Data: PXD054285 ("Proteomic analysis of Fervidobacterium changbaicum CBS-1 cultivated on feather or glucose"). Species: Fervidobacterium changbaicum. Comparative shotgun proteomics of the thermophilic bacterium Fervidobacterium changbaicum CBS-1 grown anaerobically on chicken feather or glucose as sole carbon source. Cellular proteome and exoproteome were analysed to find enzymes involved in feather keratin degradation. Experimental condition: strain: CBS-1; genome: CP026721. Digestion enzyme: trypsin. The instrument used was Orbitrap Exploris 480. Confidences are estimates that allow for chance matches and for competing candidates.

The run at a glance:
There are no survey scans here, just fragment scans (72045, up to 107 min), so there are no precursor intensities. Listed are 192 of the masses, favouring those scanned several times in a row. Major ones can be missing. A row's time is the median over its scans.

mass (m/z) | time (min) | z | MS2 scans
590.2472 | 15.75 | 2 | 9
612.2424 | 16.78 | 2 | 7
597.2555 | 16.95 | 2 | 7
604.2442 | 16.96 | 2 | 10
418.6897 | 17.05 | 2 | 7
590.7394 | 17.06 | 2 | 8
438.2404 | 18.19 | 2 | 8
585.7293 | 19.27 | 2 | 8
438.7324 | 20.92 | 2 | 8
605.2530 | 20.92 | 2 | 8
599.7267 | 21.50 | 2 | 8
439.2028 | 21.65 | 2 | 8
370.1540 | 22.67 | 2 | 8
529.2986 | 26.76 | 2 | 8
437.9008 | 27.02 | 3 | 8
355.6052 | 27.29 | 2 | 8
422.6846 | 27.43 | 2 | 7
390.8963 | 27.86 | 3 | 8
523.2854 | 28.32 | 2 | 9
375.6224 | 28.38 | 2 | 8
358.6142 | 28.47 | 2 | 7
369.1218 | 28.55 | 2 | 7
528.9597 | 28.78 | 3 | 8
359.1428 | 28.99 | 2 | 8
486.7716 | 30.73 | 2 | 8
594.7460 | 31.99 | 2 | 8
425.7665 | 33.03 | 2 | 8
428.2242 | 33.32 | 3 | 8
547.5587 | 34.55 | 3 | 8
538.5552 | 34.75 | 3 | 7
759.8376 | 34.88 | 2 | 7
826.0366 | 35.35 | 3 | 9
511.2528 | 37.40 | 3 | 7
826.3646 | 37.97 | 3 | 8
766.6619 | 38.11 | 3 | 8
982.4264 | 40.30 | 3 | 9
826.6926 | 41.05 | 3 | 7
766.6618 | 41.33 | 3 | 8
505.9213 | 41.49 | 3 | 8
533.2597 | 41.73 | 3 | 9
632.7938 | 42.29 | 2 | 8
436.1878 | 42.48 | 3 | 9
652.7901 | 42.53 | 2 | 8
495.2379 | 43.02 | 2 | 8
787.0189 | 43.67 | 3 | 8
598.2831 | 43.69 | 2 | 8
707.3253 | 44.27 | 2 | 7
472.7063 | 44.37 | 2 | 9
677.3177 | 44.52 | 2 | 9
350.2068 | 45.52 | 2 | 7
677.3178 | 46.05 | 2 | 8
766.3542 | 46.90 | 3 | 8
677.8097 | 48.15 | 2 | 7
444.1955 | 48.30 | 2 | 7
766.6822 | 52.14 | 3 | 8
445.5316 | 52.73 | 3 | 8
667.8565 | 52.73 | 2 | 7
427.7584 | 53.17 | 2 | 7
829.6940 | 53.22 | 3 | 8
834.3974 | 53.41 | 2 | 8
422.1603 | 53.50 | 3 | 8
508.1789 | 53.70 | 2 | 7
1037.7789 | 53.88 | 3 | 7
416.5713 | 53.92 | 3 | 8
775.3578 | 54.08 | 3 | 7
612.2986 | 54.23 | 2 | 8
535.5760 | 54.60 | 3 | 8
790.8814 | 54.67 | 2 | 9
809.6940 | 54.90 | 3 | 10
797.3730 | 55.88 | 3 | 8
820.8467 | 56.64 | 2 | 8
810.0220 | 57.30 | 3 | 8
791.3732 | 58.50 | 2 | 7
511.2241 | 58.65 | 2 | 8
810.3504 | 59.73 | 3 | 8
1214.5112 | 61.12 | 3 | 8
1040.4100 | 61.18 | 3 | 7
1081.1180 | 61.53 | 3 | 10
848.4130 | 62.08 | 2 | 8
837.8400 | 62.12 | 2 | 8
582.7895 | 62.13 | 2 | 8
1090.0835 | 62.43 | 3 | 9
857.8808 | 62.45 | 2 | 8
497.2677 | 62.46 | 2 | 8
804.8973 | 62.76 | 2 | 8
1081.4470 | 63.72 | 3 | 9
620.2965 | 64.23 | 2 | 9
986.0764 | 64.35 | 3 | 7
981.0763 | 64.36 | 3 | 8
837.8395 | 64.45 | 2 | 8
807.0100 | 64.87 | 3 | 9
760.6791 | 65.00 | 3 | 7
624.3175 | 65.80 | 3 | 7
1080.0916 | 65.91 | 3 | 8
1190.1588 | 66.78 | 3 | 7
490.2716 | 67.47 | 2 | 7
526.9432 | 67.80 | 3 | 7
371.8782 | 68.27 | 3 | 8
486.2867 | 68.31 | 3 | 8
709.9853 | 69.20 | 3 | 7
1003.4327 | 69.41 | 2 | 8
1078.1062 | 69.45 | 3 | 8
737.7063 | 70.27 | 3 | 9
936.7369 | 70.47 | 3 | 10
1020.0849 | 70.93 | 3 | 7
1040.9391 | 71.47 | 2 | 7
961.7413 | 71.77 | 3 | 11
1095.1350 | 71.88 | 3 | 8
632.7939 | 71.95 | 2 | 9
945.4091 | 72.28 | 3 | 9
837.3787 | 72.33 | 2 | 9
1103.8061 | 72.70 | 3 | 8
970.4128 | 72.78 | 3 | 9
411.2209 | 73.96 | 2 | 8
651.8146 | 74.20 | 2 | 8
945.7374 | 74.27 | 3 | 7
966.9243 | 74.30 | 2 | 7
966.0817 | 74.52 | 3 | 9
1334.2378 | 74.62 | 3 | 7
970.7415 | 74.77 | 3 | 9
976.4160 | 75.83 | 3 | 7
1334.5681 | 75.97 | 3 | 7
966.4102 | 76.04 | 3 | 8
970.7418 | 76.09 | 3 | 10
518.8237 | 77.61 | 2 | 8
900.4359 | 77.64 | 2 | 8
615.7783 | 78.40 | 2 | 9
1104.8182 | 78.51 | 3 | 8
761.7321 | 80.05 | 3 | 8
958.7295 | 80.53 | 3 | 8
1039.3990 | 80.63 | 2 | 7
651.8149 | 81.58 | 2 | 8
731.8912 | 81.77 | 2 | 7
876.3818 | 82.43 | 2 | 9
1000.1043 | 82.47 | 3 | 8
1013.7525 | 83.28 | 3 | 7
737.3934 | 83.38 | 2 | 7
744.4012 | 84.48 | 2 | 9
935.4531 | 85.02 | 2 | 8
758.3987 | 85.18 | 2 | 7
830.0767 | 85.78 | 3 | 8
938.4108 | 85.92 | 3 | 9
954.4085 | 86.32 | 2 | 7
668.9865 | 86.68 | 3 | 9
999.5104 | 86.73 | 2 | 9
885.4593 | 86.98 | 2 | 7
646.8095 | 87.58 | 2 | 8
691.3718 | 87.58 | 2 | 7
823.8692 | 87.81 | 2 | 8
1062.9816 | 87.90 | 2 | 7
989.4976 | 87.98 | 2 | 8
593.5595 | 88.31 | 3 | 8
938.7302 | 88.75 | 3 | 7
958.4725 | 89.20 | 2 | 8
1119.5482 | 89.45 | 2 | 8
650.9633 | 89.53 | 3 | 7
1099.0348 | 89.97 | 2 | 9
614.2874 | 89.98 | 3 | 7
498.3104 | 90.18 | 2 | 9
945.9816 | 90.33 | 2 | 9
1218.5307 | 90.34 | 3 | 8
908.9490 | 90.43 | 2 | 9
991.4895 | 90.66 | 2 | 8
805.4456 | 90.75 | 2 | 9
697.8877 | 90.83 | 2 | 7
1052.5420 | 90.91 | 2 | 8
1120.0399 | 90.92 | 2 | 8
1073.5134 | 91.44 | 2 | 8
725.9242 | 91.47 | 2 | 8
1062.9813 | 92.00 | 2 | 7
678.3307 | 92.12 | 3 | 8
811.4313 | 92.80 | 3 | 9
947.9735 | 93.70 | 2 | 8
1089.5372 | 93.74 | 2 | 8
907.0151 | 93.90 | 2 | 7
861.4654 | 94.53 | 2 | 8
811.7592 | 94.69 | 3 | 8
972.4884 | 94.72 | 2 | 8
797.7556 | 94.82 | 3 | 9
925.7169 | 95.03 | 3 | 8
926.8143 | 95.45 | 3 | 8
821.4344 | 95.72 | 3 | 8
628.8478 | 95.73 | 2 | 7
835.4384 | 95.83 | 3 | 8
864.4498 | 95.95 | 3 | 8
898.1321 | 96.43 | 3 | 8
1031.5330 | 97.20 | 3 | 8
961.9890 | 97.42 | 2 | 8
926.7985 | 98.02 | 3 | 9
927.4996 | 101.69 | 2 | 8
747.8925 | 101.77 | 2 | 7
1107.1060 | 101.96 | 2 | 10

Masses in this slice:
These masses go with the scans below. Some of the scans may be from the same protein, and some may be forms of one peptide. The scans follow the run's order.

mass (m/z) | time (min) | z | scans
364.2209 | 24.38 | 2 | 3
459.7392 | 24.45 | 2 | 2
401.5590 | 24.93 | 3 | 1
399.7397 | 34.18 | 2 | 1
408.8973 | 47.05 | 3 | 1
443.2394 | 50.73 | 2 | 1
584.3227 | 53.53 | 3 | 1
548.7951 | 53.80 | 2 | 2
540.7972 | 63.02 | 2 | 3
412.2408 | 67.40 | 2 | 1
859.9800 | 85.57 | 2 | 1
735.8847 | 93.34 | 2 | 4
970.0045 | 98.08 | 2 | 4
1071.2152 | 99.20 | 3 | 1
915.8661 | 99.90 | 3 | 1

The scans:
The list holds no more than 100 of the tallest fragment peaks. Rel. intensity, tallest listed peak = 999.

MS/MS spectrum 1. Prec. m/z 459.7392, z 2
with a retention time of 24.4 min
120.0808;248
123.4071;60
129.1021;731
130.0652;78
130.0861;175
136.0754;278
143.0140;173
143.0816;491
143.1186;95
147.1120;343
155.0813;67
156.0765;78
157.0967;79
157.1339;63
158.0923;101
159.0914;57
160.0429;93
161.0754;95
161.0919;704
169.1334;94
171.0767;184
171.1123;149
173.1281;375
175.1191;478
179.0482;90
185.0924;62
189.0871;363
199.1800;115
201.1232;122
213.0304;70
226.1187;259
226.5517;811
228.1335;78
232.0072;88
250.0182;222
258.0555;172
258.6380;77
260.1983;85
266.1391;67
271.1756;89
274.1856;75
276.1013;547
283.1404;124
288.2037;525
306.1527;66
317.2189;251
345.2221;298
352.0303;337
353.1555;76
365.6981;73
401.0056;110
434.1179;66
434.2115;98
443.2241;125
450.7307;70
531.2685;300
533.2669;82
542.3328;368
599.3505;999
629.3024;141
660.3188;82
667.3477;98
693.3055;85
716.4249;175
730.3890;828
Identified fragments:
y1 +K: 147.1120
y2 +L: 260.1983
y3 +G: 317.2189
y5 +PQ: 542.3328
y6 +G: 599.3505
y7 +M: 730.3890
y7^2+: 365.6981
b2 +ST: 189.0871
y1-H2O: 129.1021
y1-NH3: 130.0861
b2-H2O: 171.0767
a2: 161.0919
precursor-H2O^2+: 450.7307
internal-GPQ: 283.1404
Leading candidate: STMGPQGLK
ID confidence: high, 99%
Other contenders: none
Source protein: Probable glycine dehydrogenase (decarboxylating) subunit 1 (gcvPA, A0ABX5QQR5)

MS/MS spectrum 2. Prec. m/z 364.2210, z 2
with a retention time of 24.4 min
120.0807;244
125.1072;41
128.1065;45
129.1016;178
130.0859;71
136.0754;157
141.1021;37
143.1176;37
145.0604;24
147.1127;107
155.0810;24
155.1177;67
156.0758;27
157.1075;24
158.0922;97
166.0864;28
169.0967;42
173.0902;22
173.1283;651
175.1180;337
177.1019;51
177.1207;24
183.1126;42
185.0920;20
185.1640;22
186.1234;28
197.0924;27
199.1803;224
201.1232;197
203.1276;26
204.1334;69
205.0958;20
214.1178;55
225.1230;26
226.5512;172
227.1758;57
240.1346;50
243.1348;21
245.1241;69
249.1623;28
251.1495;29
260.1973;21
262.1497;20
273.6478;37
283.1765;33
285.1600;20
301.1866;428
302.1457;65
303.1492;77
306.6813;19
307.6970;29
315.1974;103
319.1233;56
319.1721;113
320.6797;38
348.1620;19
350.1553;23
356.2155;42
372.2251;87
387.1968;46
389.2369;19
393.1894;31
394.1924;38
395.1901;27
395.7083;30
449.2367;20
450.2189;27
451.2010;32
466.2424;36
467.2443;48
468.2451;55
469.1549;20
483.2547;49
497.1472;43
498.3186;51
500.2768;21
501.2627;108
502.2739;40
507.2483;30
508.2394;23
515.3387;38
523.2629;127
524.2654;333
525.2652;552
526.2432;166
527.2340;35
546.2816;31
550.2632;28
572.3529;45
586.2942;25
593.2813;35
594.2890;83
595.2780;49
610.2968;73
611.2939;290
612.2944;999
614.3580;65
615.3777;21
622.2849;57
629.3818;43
Identified fragments:
y1 +K: 147.1127
y2 +G: 204.1334
y3 +P: 301.1866
y4 +A: 372.2251
y5 +E: 501.2627
y6 +L: 614.3580
b2 +LL: 227.1758
b3 +E: 356.2155
y1-H2O: 129.1016
y1-NH3: 130.0859
y2-H2O: 186.1234
y3-H2O: 283.1765
y5-H2O: 483.2547
a2: 199.1803
Leading candidate: LLEAPGK
ID confidence: high, 99%
Other contenders: none
Source protein: Probable glycine dehydrogenase (decarboxylating) subunit 1 (gcvPA, A0ABX5QQR5)

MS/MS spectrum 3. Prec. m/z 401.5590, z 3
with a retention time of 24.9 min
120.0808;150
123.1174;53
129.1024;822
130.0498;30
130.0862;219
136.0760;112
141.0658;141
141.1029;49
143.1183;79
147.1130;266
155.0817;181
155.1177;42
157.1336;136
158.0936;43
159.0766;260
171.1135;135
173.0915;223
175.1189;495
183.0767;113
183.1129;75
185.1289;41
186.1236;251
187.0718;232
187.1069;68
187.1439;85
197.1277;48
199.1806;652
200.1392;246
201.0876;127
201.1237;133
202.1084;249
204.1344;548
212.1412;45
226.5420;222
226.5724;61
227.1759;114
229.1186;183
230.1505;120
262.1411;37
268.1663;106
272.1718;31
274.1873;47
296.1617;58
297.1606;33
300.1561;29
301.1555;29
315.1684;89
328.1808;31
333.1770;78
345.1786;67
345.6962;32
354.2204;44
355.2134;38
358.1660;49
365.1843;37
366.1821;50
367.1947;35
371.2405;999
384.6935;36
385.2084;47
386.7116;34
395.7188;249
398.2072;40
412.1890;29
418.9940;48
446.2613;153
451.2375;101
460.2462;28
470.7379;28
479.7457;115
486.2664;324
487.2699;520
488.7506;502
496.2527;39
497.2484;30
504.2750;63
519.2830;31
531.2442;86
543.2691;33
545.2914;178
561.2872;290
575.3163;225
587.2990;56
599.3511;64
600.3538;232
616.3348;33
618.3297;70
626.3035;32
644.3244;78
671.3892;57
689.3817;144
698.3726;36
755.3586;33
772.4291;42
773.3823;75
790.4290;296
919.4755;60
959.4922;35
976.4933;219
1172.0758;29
Identified fragments:
y1 +K: 147.1130
y2 +G: 204.1344
y3 +E: 333.1770
y4 +L: 446.2613
y5 +D: 561.2872
y6 +K: 689.3817
y7 +T: 790.4290
y7^2+: 395.7188
y8 +E: 919.4755
y9 +G: 976.4933
y9^2+: 488.7506
y10^2+ +I: 545.2914
b2 +II: 227.1759
y1-H2O: 129.1024
y1-NH3: 130.0862
y2-H2O: 186.1236
y2-NH3: 187.1069
y3-H2O: 315.1684
y7-H2O^2+: 386.7116
y8-H2O^2+: 451.2375
y9-H2O^2+: 479.7457
a2: 199.1806
internal-IGE: 300.1561
internal-TKD: 345.1786
Leading candidate: IIGETKDLEGK
ID confidence: low, 50%
Other contenders: LIGETKDIEGK (low, 50%)
I/L variants: identical fragment masses.
Source protein: Probable glycine dehydrogenase (decarboxylating) subunit 1 (gcvPA, A0ABX5QQR5)

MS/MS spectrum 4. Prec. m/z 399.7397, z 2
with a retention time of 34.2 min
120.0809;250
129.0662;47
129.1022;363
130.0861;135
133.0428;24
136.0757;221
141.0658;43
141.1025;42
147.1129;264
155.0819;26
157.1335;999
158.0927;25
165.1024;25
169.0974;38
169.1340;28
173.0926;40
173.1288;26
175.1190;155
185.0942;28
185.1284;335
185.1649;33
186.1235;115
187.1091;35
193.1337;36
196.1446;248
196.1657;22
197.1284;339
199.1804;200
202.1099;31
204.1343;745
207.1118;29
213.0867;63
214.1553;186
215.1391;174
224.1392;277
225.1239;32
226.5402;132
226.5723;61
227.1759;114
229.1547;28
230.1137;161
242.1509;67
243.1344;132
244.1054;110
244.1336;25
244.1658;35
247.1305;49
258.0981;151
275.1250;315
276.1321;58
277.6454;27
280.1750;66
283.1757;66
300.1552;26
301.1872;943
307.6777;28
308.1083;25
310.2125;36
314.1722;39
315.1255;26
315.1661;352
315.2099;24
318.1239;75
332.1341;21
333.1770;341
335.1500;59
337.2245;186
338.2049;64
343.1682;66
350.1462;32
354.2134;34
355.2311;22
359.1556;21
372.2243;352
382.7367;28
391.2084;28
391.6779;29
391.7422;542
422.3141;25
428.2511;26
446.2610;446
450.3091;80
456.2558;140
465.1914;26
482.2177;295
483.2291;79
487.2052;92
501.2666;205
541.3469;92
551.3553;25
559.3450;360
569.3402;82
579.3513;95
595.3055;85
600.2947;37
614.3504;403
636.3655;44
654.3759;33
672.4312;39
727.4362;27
Compared with scan 2, this peptide measures about 71.04 Da heavier. Shared peaks include that scan's y1, y2, y3, y4, y5 and y6.
Identified fragments:
y1 +K: 147.1129
y2 +G: 204.1343
y3 +P: 301.1872
y4 +A: 372.2243
y5 +E: 501.2666
y6 +L: 614.3504
y6^2+: 307.6777
y7 +L: 727.4362
b2 +AL: 185.1284
y1-H2O: 129.1022
y1-NH3: 130.0861
y2-H2O: 186.1235
y2-NH3: 187.1091
y3-H2O: 283.1757
y4-H2O: 354.2134
a2: 157.1335
internal-LEA: 314.1722
Leading candidate: ALLEAPGK
ID confidence: high, 99%
Other contenders: none
Source protein: Probable glycine dehydrogenase (decarboxylating) subunit 1 (gcvPA, A0ABX5QQR5)

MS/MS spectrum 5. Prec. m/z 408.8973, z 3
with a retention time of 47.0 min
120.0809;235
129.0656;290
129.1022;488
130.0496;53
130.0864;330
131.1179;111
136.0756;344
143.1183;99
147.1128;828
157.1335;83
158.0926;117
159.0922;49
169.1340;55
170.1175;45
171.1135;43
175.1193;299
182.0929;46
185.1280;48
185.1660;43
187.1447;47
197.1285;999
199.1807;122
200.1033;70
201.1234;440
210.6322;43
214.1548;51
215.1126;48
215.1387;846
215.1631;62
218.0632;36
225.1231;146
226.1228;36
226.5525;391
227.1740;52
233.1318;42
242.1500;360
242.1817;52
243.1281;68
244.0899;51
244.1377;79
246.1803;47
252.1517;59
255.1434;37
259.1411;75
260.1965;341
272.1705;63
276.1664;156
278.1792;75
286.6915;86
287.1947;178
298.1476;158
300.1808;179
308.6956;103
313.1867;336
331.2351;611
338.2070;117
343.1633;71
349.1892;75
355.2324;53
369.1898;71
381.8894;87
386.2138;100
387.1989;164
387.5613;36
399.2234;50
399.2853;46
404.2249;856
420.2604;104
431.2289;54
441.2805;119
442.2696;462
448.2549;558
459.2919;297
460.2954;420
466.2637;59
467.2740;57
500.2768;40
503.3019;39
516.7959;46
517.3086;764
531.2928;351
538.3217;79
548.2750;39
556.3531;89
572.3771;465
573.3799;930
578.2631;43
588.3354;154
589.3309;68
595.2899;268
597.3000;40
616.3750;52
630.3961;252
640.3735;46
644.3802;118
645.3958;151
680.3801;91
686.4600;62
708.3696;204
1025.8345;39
Identified fragments:
y1 +R: 175.1193
y2 +T: 276.1664
y3 +Q: 404.2249
y4 +L: 517.3086
y5 +I: 630.3961
b3 +KGY: 349.1892
b4 +V: 448.2549
b5 +M(+15.99): 595.2899
b5^2+: 298.1476
b6 +I: 708.3696
y1-NH3: 158.0926
y2-NH3: 259.1411
y3-H2O: 386.2138
y3-NH3: 387.1989
y4-NH3: 500.2768
b4-NH3: 431.2289
b5-CH4SO: 531.2928
b5-NH3: 578.2631
b6-CH4SO: 644.3802
a4: 420.2604
a6: 680.3801
precursor-CH4SO^3+: 387.5613
internal-ILQ: 355.2324
Y immonium: 136.0756
Leading candidate: KGYVM(+15.99)ILQTR
ID confidence: high, 99%
Other contenders: none
Source protein: Probable glycine dehydrogenase (decarboxylating) subunit 1 (gcvPA, A0ABX5QQR5)

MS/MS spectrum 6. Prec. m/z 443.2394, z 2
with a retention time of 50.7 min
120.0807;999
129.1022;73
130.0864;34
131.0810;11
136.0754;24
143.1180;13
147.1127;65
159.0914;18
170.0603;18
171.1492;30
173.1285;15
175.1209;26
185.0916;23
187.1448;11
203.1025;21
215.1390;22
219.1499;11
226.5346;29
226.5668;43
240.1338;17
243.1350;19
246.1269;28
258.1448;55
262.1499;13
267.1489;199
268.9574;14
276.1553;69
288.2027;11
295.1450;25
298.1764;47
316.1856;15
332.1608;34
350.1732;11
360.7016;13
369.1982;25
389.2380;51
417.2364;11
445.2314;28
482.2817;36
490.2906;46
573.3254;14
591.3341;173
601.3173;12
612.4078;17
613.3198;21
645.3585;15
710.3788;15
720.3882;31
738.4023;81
Identified fragments:
y1 +K: 147.1127
y2 +E: 276.1553
y3 +L: 389.2380
y4 +T: 490.2906
y5 +T: 591.3341
y6 +F: 738.4023
b2 +FF: 295.1450
y1-H2O: 129.1022
y1-NH3: 130.0864
y2-H2O: 258.1448
y5-H2O: 573.3254
y6-H2O: 720.3882
y6-H2O^2+: 360.7016
a2: 267.1489
internal-TT-H2O: 185.0916
internal-TL-CO: 187.1448
internal-TT: 203.1025
internal-TL: 215.1390
internal-LE: 243.1350
internal-TTL-H2O: 298.1764
internal-TTL: 316.1856
internal-FTT-H2O: 332.1608
internal-FTT: 350.1732
internal-TTLE: 445.2314
F immonium: 120.0807
Leading candidate: FFTTLEK
ID confidence: high, 99%
Other contenders: none
Source protein: Probable glycine dehydrogenase (decarboxylating) subunit 1 (gcvPA, A0ABX5QQR5)

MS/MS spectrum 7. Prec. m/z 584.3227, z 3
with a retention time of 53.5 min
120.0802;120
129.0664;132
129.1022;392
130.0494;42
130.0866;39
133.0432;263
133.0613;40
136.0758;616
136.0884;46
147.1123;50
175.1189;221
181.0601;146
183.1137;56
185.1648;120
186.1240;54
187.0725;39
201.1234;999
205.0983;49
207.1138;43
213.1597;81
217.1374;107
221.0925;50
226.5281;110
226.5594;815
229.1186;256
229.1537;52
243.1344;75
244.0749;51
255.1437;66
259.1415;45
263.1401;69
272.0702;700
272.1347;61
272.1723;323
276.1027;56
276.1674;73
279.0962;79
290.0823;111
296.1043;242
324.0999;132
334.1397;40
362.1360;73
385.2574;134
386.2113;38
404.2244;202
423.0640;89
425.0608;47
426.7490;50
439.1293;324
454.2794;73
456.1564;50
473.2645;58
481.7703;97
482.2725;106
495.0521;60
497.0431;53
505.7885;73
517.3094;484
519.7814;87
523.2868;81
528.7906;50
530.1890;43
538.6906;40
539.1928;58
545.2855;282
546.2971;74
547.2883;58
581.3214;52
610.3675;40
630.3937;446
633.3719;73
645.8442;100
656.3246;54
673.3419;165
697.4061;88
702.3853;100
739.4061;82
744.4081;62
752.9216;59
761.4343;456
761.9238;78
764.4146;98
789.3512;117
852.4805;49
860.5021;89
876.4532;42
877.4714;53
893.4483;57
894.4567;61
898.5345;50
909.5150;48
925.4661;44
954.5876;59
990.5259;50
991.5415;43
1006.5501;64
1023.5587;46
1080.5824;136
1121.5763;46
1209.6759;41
Identified fragments:
y1 +R: 175.1189
y2 +T: 276.1674
y3 +Q: 404.2244
y4 +L: 517.3094
y5 +I: 630.3937
y6 +M: 761.4343
y7 +V: 860.5021
y8 +Y: 1023.5587
y9 +G: 1080.5824
y12^2+ +GKK: 697.4061
y13^2+ +E: 761.9238
b2 +DL: 229.1186
b9: 990.5259
b10 +M: 1121.5763
y2-NH3: 259.1415
y3-H2O: 386.2113
y6-NH3: 744.4081
y13-H2O^2+: 752.9216
b5-H2O^2+: 263.1401
a2: 201.1234
Y immonium: 136.0758
Leading candidate: DLEGKKGYVMILQTR
ID confidence: low, 50%
Other contenders: DIEGKKGYVMILQTR (low, 50%)
I/L variants: identical fragment masses.
Source protein: Probable glycine dehydrogenase (decarboxylating) subunit 1 (gcvPA, A0ABX5QQR5)

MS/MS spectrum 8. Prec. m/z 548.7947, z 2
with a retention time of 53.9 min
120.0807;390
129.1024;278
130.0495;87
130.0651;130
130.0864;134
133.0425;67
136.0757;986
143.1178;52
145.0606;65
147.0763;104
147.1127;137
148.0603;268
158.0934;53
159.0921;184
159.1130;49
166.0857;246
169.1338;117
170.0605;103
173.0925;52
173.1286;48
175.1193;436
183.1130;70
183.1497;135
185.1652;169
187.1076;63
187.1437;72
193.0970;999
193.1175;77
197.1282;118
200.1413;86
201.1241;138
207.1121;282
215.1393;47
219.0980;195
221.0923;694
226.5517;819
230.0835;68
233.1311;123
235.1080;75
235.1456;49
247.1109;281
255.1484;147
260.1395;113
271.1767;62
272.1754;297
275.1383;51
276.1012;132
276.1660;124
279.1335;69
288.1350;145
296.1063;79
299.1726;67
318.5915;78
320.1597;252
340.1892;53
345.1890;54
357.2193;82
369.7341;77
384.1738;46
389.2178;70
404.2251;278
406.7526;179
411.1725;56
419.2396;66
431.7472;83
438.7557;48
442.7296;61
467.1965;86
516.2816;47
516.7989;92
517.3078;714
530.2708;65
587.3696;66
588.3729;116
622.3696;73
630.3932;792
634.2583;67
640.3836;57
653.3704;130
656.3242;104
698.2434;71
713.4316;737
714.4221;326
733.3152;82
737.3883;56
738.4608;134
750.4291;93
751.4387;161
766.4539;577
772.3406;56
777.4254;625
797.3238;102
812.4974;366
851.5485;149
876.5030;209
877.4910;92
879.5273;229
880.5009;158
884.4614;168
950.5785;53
Against scan 5, this peptide measures about 128.10 Da lighter. Recurring here: that scan's y1, y2, y3, y4 and y5. Shifted by that mass: that scan's b3 to 221.0923 (b2 here), b4 to 320.1597 (b3 here), b5 to 467.1965 (b4 here).
Identified fragments:
y1 +R: 175.1193
y2 +T: 276.1660
y3 +Q: 404.2251
y4 +L: 517.3078
y5 +I: 630.3932
y6 +M(+15.99): 777.4254
y6^2+: 389.2178
y7 +V: 876.5030
y7^2+: 438.7557
b2 +GY: 221.0923
b3 +V: 320.1597
b4 +M(+15.99): 467.1965
y1-NH3: 158.0934
y6-CH4SO: 713.4316
y6-CH4SO^2+: 357.2193
y7-CH4SO: 812.4974
y7-CH4SO^2+: 406.7526
b5-CH4SO: 516.2816
a2: 193.0970
precursor-CH4SO^2+: 516.7989
Y immonium: 136.0757
Leading candidate: GYVM(+15.99)ILQTR
ID confidence: high, 99%
Other contenders: none
Source protein: Probable glycine dehydrogenase (decarboxylating) subunit 1 (gcvPA, A0ABX5QQR5)

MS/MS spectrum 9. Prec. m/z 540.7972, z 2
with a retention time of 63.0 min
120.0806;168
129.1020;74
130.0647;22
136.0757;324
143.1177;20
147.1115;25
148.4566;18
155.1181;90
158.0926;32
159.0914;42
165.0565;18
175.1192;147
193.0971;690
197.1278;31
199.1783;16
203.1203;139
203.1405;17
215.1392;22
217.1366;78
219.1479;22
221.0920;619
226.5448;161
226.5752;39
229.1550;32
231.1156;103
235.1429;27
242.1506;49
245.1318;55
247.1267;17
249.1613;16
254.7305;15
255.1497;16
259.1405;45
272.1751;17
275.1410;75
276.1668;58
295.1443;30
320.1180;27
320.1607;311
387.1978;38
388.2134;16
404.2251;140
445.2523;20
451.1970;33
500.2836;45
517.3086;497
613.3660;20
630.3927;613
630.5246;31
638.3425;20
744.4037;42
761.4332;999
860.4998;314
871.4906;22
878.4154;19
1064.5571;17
Against scan 8, this peptide measures about 16.00 Da lighter. The peaks in common include that scan's b2, b3, y1, y2, y3, y4 and y5. Moved by the same mass: that scan's b4 to 451.1970, y6 to 761.4332, y7 to 860.4998.
Identified fragments:
y1 +R: 175.1192
y2 +T: 276.1668
y3 +Q: 404.2251
y4 +L: 517.3086
y5 +I: 630.3927
y6 +M: 761.4332
y7 +V: 860.4998
b2 +GY: 221.0920
b3 +V: 320.1607
b4 +M: 451.1970
y1-NH3: 158.0926
y2-NH3: 259.1405
y3-NH3: 387.1978
y4-NH3: 500.2836
y5-NH3: 613.3660
y6-NH3: 744.4037
a2: 193.0971
internal-VM-CO: 203.1203
internal-MI-CO: 217.1366
internal-VM: 231.1156
internal-LQ: 242.1506
internal-MI: 245.1318
Y immonium: 136.0757
Leading candidate: GYVMILQTR
ID confidence: high, 99%
Other contenders: none
Source protein: Probable glycine dehydrogenase (decarboxylating) subunit 1 (gcvPA, A0ABX5QQR5)

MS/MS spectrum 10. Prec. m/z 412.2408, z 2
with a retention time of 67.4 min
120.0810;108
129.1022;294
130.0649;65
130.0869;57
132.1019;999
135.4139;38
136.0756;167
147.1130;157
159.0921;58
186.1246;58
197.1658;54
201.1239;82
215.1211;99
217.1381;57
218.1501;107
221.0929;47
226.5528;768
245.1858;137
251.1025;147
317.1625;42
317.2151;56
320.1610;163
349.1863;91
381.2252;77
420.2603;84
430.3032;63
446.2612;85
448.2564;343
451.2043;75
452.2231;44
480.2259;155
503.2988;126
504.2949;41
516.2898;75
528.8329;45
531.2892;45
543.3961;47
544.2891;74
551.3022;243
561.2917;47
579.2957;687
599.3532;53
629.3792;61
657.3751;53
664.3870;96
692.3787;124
Identified fragments:
y1 +L: 132.1019
y2 +I: 245.1858
b2 +KG: 186.1246
b3 +Y: 349.1863
b4 +V: 448.2564
b5 +M: 579.2957
b6 +I: 692.3787
a4: 420.2603
a5: 551.3022
a6: 664.3870
internal-GY: 221.0929
internal-GYV: 320.1610
internal-GYVM: 451.2043
Y immonium: 136.0756
Leading candidate: KGYVMIL
ID confidence: fairly high, 95%
Other contenders: none
Source protein: Probable glycine dehydrogenase (decarboxylating) subunit 1 (gcvPA, A0ABX5QQR5)

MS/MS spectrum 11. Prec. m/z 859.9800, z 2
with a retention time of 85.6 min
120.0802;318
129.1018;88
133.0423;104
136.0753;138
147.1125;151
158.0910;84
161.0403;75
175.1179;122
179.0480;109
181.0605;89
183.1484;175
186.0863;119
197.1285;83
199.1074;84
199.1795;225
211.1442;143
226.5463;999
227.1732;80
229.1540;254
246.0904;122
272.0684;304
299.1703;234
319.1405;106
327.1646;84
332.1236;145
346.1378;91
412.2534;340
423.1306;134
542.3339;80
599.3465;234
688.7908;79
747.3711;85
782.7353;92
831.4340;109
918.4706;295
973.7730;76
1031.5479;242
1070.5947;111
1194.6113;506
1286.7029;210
Identified fragments:
y1 +K: 147.1125
y6: 599.3465
y8 +TM: 831.4340
y9 +S: 918.4706
y10 +L: 1031.5479
y11 +Y: 1194.6113
b2 +LI: 227.1732
b4 +NA: 412.2534
y1-H2O: 129.1018
a2: 199.1795
internal-INA: 299.1703
Y immonium: 136.0753
Leading candidate: LINAIYLSTMGPQGLK
ID confidence: high, 99%
Other contenders: none
Source protein: Probable glycine dehydrogenase (decarboxylating) subunit 1 (gcvPA, A0ABX5QQR5)

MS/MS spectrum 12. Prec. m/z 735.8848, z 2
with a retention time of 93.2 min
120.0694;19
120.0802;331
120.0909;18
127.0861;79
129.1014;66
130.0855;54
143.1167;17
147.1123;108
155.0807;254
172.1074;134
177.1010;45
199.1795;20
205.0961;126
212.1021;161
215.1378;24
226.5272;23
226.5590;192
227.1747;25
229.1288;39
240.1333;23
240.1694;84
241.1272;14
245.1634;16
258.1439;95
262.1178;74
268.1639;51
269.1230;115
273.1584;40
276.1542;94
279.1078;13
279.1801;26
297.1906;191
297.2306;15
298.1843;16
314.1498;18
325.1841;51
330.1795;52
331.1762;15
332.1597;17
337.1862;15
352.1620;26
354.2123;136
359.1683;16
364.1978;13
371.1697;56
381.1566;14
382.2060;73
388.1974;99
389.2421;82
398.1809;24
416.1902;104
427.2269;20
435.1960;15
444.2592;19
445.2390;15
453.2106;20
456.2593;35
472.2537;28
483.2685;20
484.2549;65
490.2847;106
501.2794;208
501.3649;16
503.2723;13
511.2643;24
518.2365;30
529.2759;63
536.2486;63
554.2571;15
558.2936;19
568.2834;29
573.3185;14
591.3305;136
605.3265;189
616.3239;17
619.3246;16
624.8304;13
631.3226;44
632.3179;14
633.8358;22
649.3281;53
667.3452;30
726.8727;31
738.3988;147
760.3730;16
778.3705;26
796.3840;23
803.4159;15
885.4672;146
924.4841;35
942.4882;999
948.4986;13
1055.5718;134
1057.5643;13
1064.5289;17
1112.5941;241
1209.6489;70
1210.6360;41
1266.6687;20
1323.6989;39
Relative to scan 6, the neutral mass is about 585.29 Da heavier. The peaks in common include scan 6's y1, y2, y3, y4, y5 and y6.
Identified fragments:
y1 +K: 147.1123
y2 +E: 276.1542
y3 +L: 389.2421
y4 +T: 490.2847
y5 +T: 591.3305
y6 +F: 738.3988
y7 +F: 885.4672
y8 +G: 942.4882
y9 +I: 1055.5718
y10 +G: 1112.5941
y11 +P: 1209.6489
y11^2+: 605.3265
y12 +G: 1266.6687
y12^2+: 633.8358
y13 +G: 1323.6989
b2 +FG: 205.0961
b3 +G: 262.1178
b4 +P: 359.1683
b5 +G: 416.1902
b6 +I: 529.2759
y1-H2O: 129.1014
y1-NH3: 130.0855
y2-H2O: 258.1439
y5-H2O: 573.3185
y8-H2O: 924.4841
y12-H2O^2+: 624.8304
b5-H2O: 398.1809
b6-H2O: 511.2643
b7-H2O: 568.2834
a2: 177.1010
a4: 331.1762
a5: 388.1974
a6: 501.2794
precursor-H2O^2+: 726.8727
internal-GP-CO: 127.0861
internal-GP: 155.0807
internal-GGP: 212.1021
internal-TL: 215.1378
internal-PGI: 268.1639
internal-GGPG: 269.1230
internal-GPGI: 325.1841
internal-GFF: 352.1620
internal-GFFT: 453.2106
internal-PGIGF: 472.2537
internal-PGIGFF: 619.3246
F immonium: 120.0802
Leading candidate: FGGPGIGFFTTLEK
ID confidence: high, 99%
Other contenders: none
Source protein: Probable glycine dehydrogenase (decarboxylating) subunit 1 (gcvPA, A0ABX5QQR5)

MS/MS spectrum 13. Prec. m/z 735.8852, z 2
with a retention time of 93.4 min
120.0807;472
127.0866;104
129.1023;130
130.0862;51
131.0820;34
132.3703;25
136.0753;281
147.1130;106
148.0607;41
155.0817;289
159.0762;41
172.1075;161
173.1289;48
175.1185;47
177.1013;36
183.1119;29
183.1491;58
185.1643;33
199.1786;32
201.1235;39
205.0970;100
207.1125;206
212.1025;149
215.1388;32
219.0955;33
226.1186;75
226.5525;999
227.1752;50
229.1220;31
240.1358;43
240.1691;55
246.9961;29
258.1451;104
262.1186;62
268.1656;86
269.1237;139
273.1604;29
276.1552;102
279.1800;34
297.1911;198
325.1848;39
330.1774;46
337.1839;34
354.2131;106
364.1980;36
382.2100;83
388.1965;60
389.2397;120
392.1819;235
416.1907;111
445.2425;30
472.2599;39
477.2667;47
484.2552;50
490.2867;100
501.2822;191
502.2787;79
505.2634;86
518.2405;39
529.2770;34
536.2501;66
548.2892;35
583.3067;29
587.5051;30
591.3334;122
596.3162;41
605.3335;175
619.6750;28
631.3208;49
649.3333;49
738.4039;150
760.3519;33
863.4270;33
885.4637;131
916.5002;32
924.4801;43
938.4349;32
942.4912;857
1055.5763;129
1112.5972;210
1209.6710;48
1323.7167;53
The same precursor as scan 12 and at about the same time. Shared peaks include scan 12's y4, y5, y6, y7, y8, y9, y10 and y11^2+.
Identified fragments:
y1 +K: 147.1130
y2 +E: 276.1552
y3 +L: 389.2397
y4 +T: 490.2867
y5 +T: 591.3334
y6 +F: 738.4039
y7 +F: 885.4637
y8 +G: 942.4912
y9 +I: 1055.5763
y10 +G: 1112.5972
y11^2+ +P: 605.3335
b2 +FG: 205.0970
b3 +G: 262.1186
b5 +PG: 416.1907
b6 +I: 529.2770
y1-H2O: 129.1023
y1-NH3: 130.0862
y2-H2O: 258.1451
y8-H2O: 924.4801
y10-NH3^2+: 548.2892
a2: 177.1013
a5: 388.1965
a6: 501.2822
internal-GGP: 212.1025
internal-PGI: 268.1656
internal-GGPG: 269.1237
internal-GPGI: 325.1848
F immonium: 120.0807
Leading candidate: FGGPGIGFFTTLEK
ID confidence: high, 99%
Other contenders: none
Source protein: Probable glycine dehydrogenase (decarboxylating) subunit 1 (gcvPA, A0ABX5QQR5)

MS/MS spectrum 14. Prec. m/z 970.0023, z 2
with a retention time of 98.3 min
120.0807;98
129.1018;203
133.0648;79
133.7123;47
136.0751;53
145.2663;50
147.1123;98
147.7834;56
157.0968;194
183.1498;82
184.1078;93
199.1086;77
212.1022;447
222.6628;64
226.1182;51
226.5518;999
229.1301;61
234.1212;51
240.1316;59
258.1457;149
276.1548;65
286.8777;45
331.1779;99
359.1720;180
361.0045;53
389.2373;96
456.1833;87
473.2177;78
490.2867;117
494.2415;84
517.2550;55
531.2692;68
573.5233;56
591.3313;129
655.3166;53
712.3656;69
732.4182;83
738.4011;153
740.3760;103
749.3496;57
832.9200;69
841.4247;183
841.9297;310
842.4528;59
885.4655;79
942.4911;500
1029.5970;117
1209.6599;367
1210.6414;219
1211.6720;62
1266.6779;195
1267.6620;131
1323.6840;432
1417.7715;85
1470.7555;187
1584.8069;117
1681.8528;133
Compared with scan 13, the neutral mass is about 468.23 Da heavier. Recurring here: scan 13's y1, y2, y3, y4, y5, y6, y7 and y8.
Identified fragments:
y1 +K: 147.1123
y2 +E: 276.1548
y3 +L: 389.2373
y4 +T: 490.2867
y5 +T: 591.3313
y6 +F: 738.4011
y7 +F: 885.4655
y8 +G: 942.4911
y11 +PGI: 1209.6599
y12 +G: 1266.6779
y13 +G: 1323.6840
y14 +F: 1470.7555
y15 +N: 1584.8069
y16 +P: 1681.8528
y16^2+: 841.4247
b2 +GV: 157.0968
b3 +T: 258.1457
y16-NH3^2+: 832.9200
b3-H2O: 240.1316
b7-H2O: 655.3166
a2: 129.1018
internal-PN-CO: 184.1078
internal-TP: 199.1086
internal-PN: 212.1022
internal-PNF: 359.1720
F immonium: 120.0807
y16^2+ M+1: 841.9297
Leading candidate: GVTPNFGGPGIGFFTTLEK
ID confidence: high, 99%
Other contenders: none
Source protein: Probable glycine dehydrogenase (decarboxylating) subunit 1 (gcvPA, A0ABX5QQR5)

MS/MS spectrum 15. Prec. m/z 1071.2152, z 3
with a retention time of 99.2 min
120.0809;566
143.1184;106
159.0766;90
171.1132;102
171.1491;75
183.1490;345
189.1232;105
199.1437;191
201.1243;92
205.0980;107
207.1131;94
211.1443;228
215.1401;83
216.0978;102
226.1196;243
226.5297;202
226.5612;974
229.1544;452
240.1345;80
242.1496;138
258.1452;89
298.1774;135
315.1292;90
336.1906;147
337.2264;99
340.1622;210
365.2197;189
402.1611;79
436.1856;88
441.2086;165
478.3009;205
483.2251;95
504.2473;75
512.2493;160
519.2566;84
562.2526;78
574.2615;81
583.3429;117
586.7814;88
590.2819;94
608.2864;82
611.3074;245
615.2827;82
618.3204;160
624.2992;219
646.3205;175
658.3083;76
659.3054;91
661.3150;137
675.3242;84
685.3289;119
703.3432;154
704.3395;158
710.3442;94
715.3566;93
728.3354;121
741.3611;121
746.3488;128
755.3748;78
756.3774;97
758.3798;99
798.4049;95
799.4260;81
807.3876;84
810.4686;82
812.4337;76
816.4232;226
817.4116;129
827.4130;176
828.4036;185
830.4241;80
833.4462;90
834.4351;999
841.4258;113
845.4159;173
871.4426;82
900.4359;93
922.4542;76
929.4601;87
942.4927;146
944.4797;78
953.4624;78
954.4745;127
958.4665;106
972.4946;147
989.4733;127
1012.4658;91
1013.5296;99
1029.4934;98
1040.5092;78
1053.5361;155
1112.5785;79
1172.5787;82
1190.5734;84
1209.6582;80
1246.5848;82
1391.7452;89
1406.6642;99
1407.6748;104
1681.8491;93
Relative to scan 14, the neutral mass is about 1272.63 Da heavier. Shared peaks include that scan's y8, y11, y16 and y16^2+.
Identified fragments:
y8: 942.4927
y10 +GI: 1112.5785
y11 +P: 1209.6582
y16: 1681.8491
y16^2+: 841.4258
b2 +FG: 205.0980
b5 +ADI: 504.2473
y2-H2O: 258.1452
F immonium: 120.0809
Leading candidate: FGADIVVGEGQSLGVTPNFGGPGIGFFTTLEK
ID confidence: low, 60%
Other contenders: none
Source protein: Probable glycine dehydrogenase (decarboxylating) subunit 1 (gcvPA, A0ABX5QQR5), if the peptide is right

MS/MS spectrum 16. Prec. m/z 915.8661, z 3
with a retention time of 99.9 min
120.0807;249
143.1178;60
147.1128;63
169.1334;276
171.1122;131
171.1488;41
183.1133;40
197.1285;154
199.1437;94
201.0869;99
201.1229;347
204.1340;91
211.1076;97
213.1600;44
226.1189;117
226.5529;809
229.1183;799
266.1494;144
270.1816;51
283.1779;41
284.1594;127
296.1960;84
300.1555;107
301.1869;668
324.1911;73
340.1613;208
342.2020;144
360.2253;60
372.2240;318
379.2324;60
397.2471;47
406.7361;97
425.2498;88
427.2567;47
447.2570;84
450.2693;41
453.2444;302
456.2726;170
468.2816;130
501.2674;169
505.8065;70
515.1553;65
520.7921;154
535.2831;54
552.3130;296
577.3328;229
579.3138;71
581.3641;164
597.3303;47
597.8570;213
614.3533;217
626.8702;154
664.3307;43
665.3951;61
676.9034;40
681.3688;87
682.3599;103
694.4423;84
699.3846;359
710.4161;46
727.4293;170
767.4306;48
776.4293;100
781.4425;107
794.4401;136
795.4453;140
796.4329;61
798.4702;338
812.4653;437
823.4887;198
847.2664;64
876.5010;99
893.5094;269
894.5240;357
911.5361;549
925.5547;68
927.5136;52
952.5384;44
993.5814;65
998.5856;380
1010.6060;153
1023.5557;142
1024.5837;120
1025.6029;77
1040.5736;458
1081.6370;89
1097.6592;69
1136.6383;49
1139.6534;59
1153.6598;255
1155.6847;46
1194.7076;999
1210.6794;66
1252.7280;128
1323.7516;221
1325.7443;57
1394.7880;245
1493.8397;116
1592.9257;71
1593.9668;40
Relative to scan 4, the neutral mass is about 1947.11 Da heavier. The peaks in common include scan 4's y1, y2, y3, y4, y5, y6 and y7.
Identified fragments:
y1 +K: 147.1128
y2 +G: 204.1340
y3 +P: 301.1869
y4 +A: 372.2240
y5 +E: 501.2674
y6 +L: 614.3533
y7 +L: 727.4293
y8 +A: 798.4702
y10 +SL: 998.5856
y11 +V: 1097.6592
y12 +P: 1194.7076
y12^2+: 597.8570
y13 +E: 1323.7516
y14 +A: 1394.7880
y16 +VV: 1592.9257
b2 +EV: 229.1183
b3 +I: 342.2020
b7: 794.4401
b8 +V: 893.5094
b9 +F: 1040.5736
b10 +I: 1153.6598
b11 +V: 1252.7280
y3-H2O: 283.1779
y3-NH3: 284.1594
y8-NH3: 781.4425
y9-NH3: 894.5240
b2-H2O: 211.1076
b3-H2O: 324.1911
b6-NH3: 664.3307
b7-H2O: 776.4293
b9-NH3: 1023.5557
b10-NH3: 1136.6383
a2: 201.1229
internal-VA-CO: 143.1178
internal-PV-CO: 169.1334
internal-VA: 171.1122
internal-VV-CO: 171.1488
internal-PV: 197.1285
internal-VV: 199.1437
internal-AE: 201.0869
internal-VI: 213.1600
internal-PQ: 226.1189
internal-VVA: 270.1816
internal-VAE: 300.1555
internal-PQN: 340.1613
internal-IVF: 360.2253
internal-PVSL: 397.2471
internal-ALLE: 427.2567
internal-IPQN: 453.2444
internal-PVSLA: 468.2816
internal-PQNIV: 552.3130
internal-PVSLAL: 581.3641
internal-PQNIVF: 699.3846
F immonium: 120.0807
b7 M+1: 795.4453
Leading candidate: EVIPQNIVFIVVAEPVSLALLEAPGK
ID confidence: fairly high, 95%
Other contenders: none
Source protein: Probable glycine dehydrogenase (decarboxylating) subunit 1 (gcvPA, A0ABX5QQR5)

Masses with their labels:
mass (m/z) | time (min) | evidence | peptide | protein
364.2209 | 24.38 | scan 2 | LLEAPGK | gcvPA
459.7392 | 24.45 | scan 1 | STMGPQGLK | gcvPA
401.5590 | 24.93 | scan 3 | IIGETKDLEGK (I or L uncertain) | gcvPA
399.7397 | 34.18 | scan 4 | ALLEAPGK | gcvPA
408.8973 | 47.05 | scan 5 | KGYVM(+15.99)ILQTR | gcvPA
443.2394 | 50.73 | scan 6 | FFTTLEK | gcvPA
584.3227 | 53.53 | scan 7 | DLEGKKGYVMILQTR (I or L uncertain) | gcvPA
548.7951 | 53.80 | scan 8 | GYVM(+15.99)ILQTR | gcvPA
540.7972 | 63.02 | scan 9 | GYVMILQTR | gcvPA
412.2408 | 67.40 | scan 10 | KGYVMIL | gcvPA
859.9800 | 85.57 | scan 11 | LINAIYLSTMGPQGLK | gcvPA
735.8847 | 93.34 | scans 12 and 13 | FGGPGIGFFTTLEK | gcvPA
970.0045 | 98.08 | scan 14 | GVTPNFGGPGIGFFTTLEK | gcvPA
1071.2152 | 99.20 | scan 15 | FGADIVVGEGQSLGVTPNFGGPGIGFFTTLEK (uncertain) | gcvPA, if the peptide is right
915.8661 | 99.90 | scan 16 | EVIPQNIVFIVVAEPVSLALLEAPGK | gcvPA

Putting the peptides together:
- Scans 1, 2, 3, 4, 5, 6, 7, 8, 9, 10, 11, 12, 13, 14 and 16: 13 peptides of Probable glycine dehydrogenase (decarboxylating) subunit 1 (gcvPA, A0ABX5QQR5). These scans cover residues 225-250, 264-282, 291-311 and 333-348 of its 441 residues. Scan 15 may belong here too.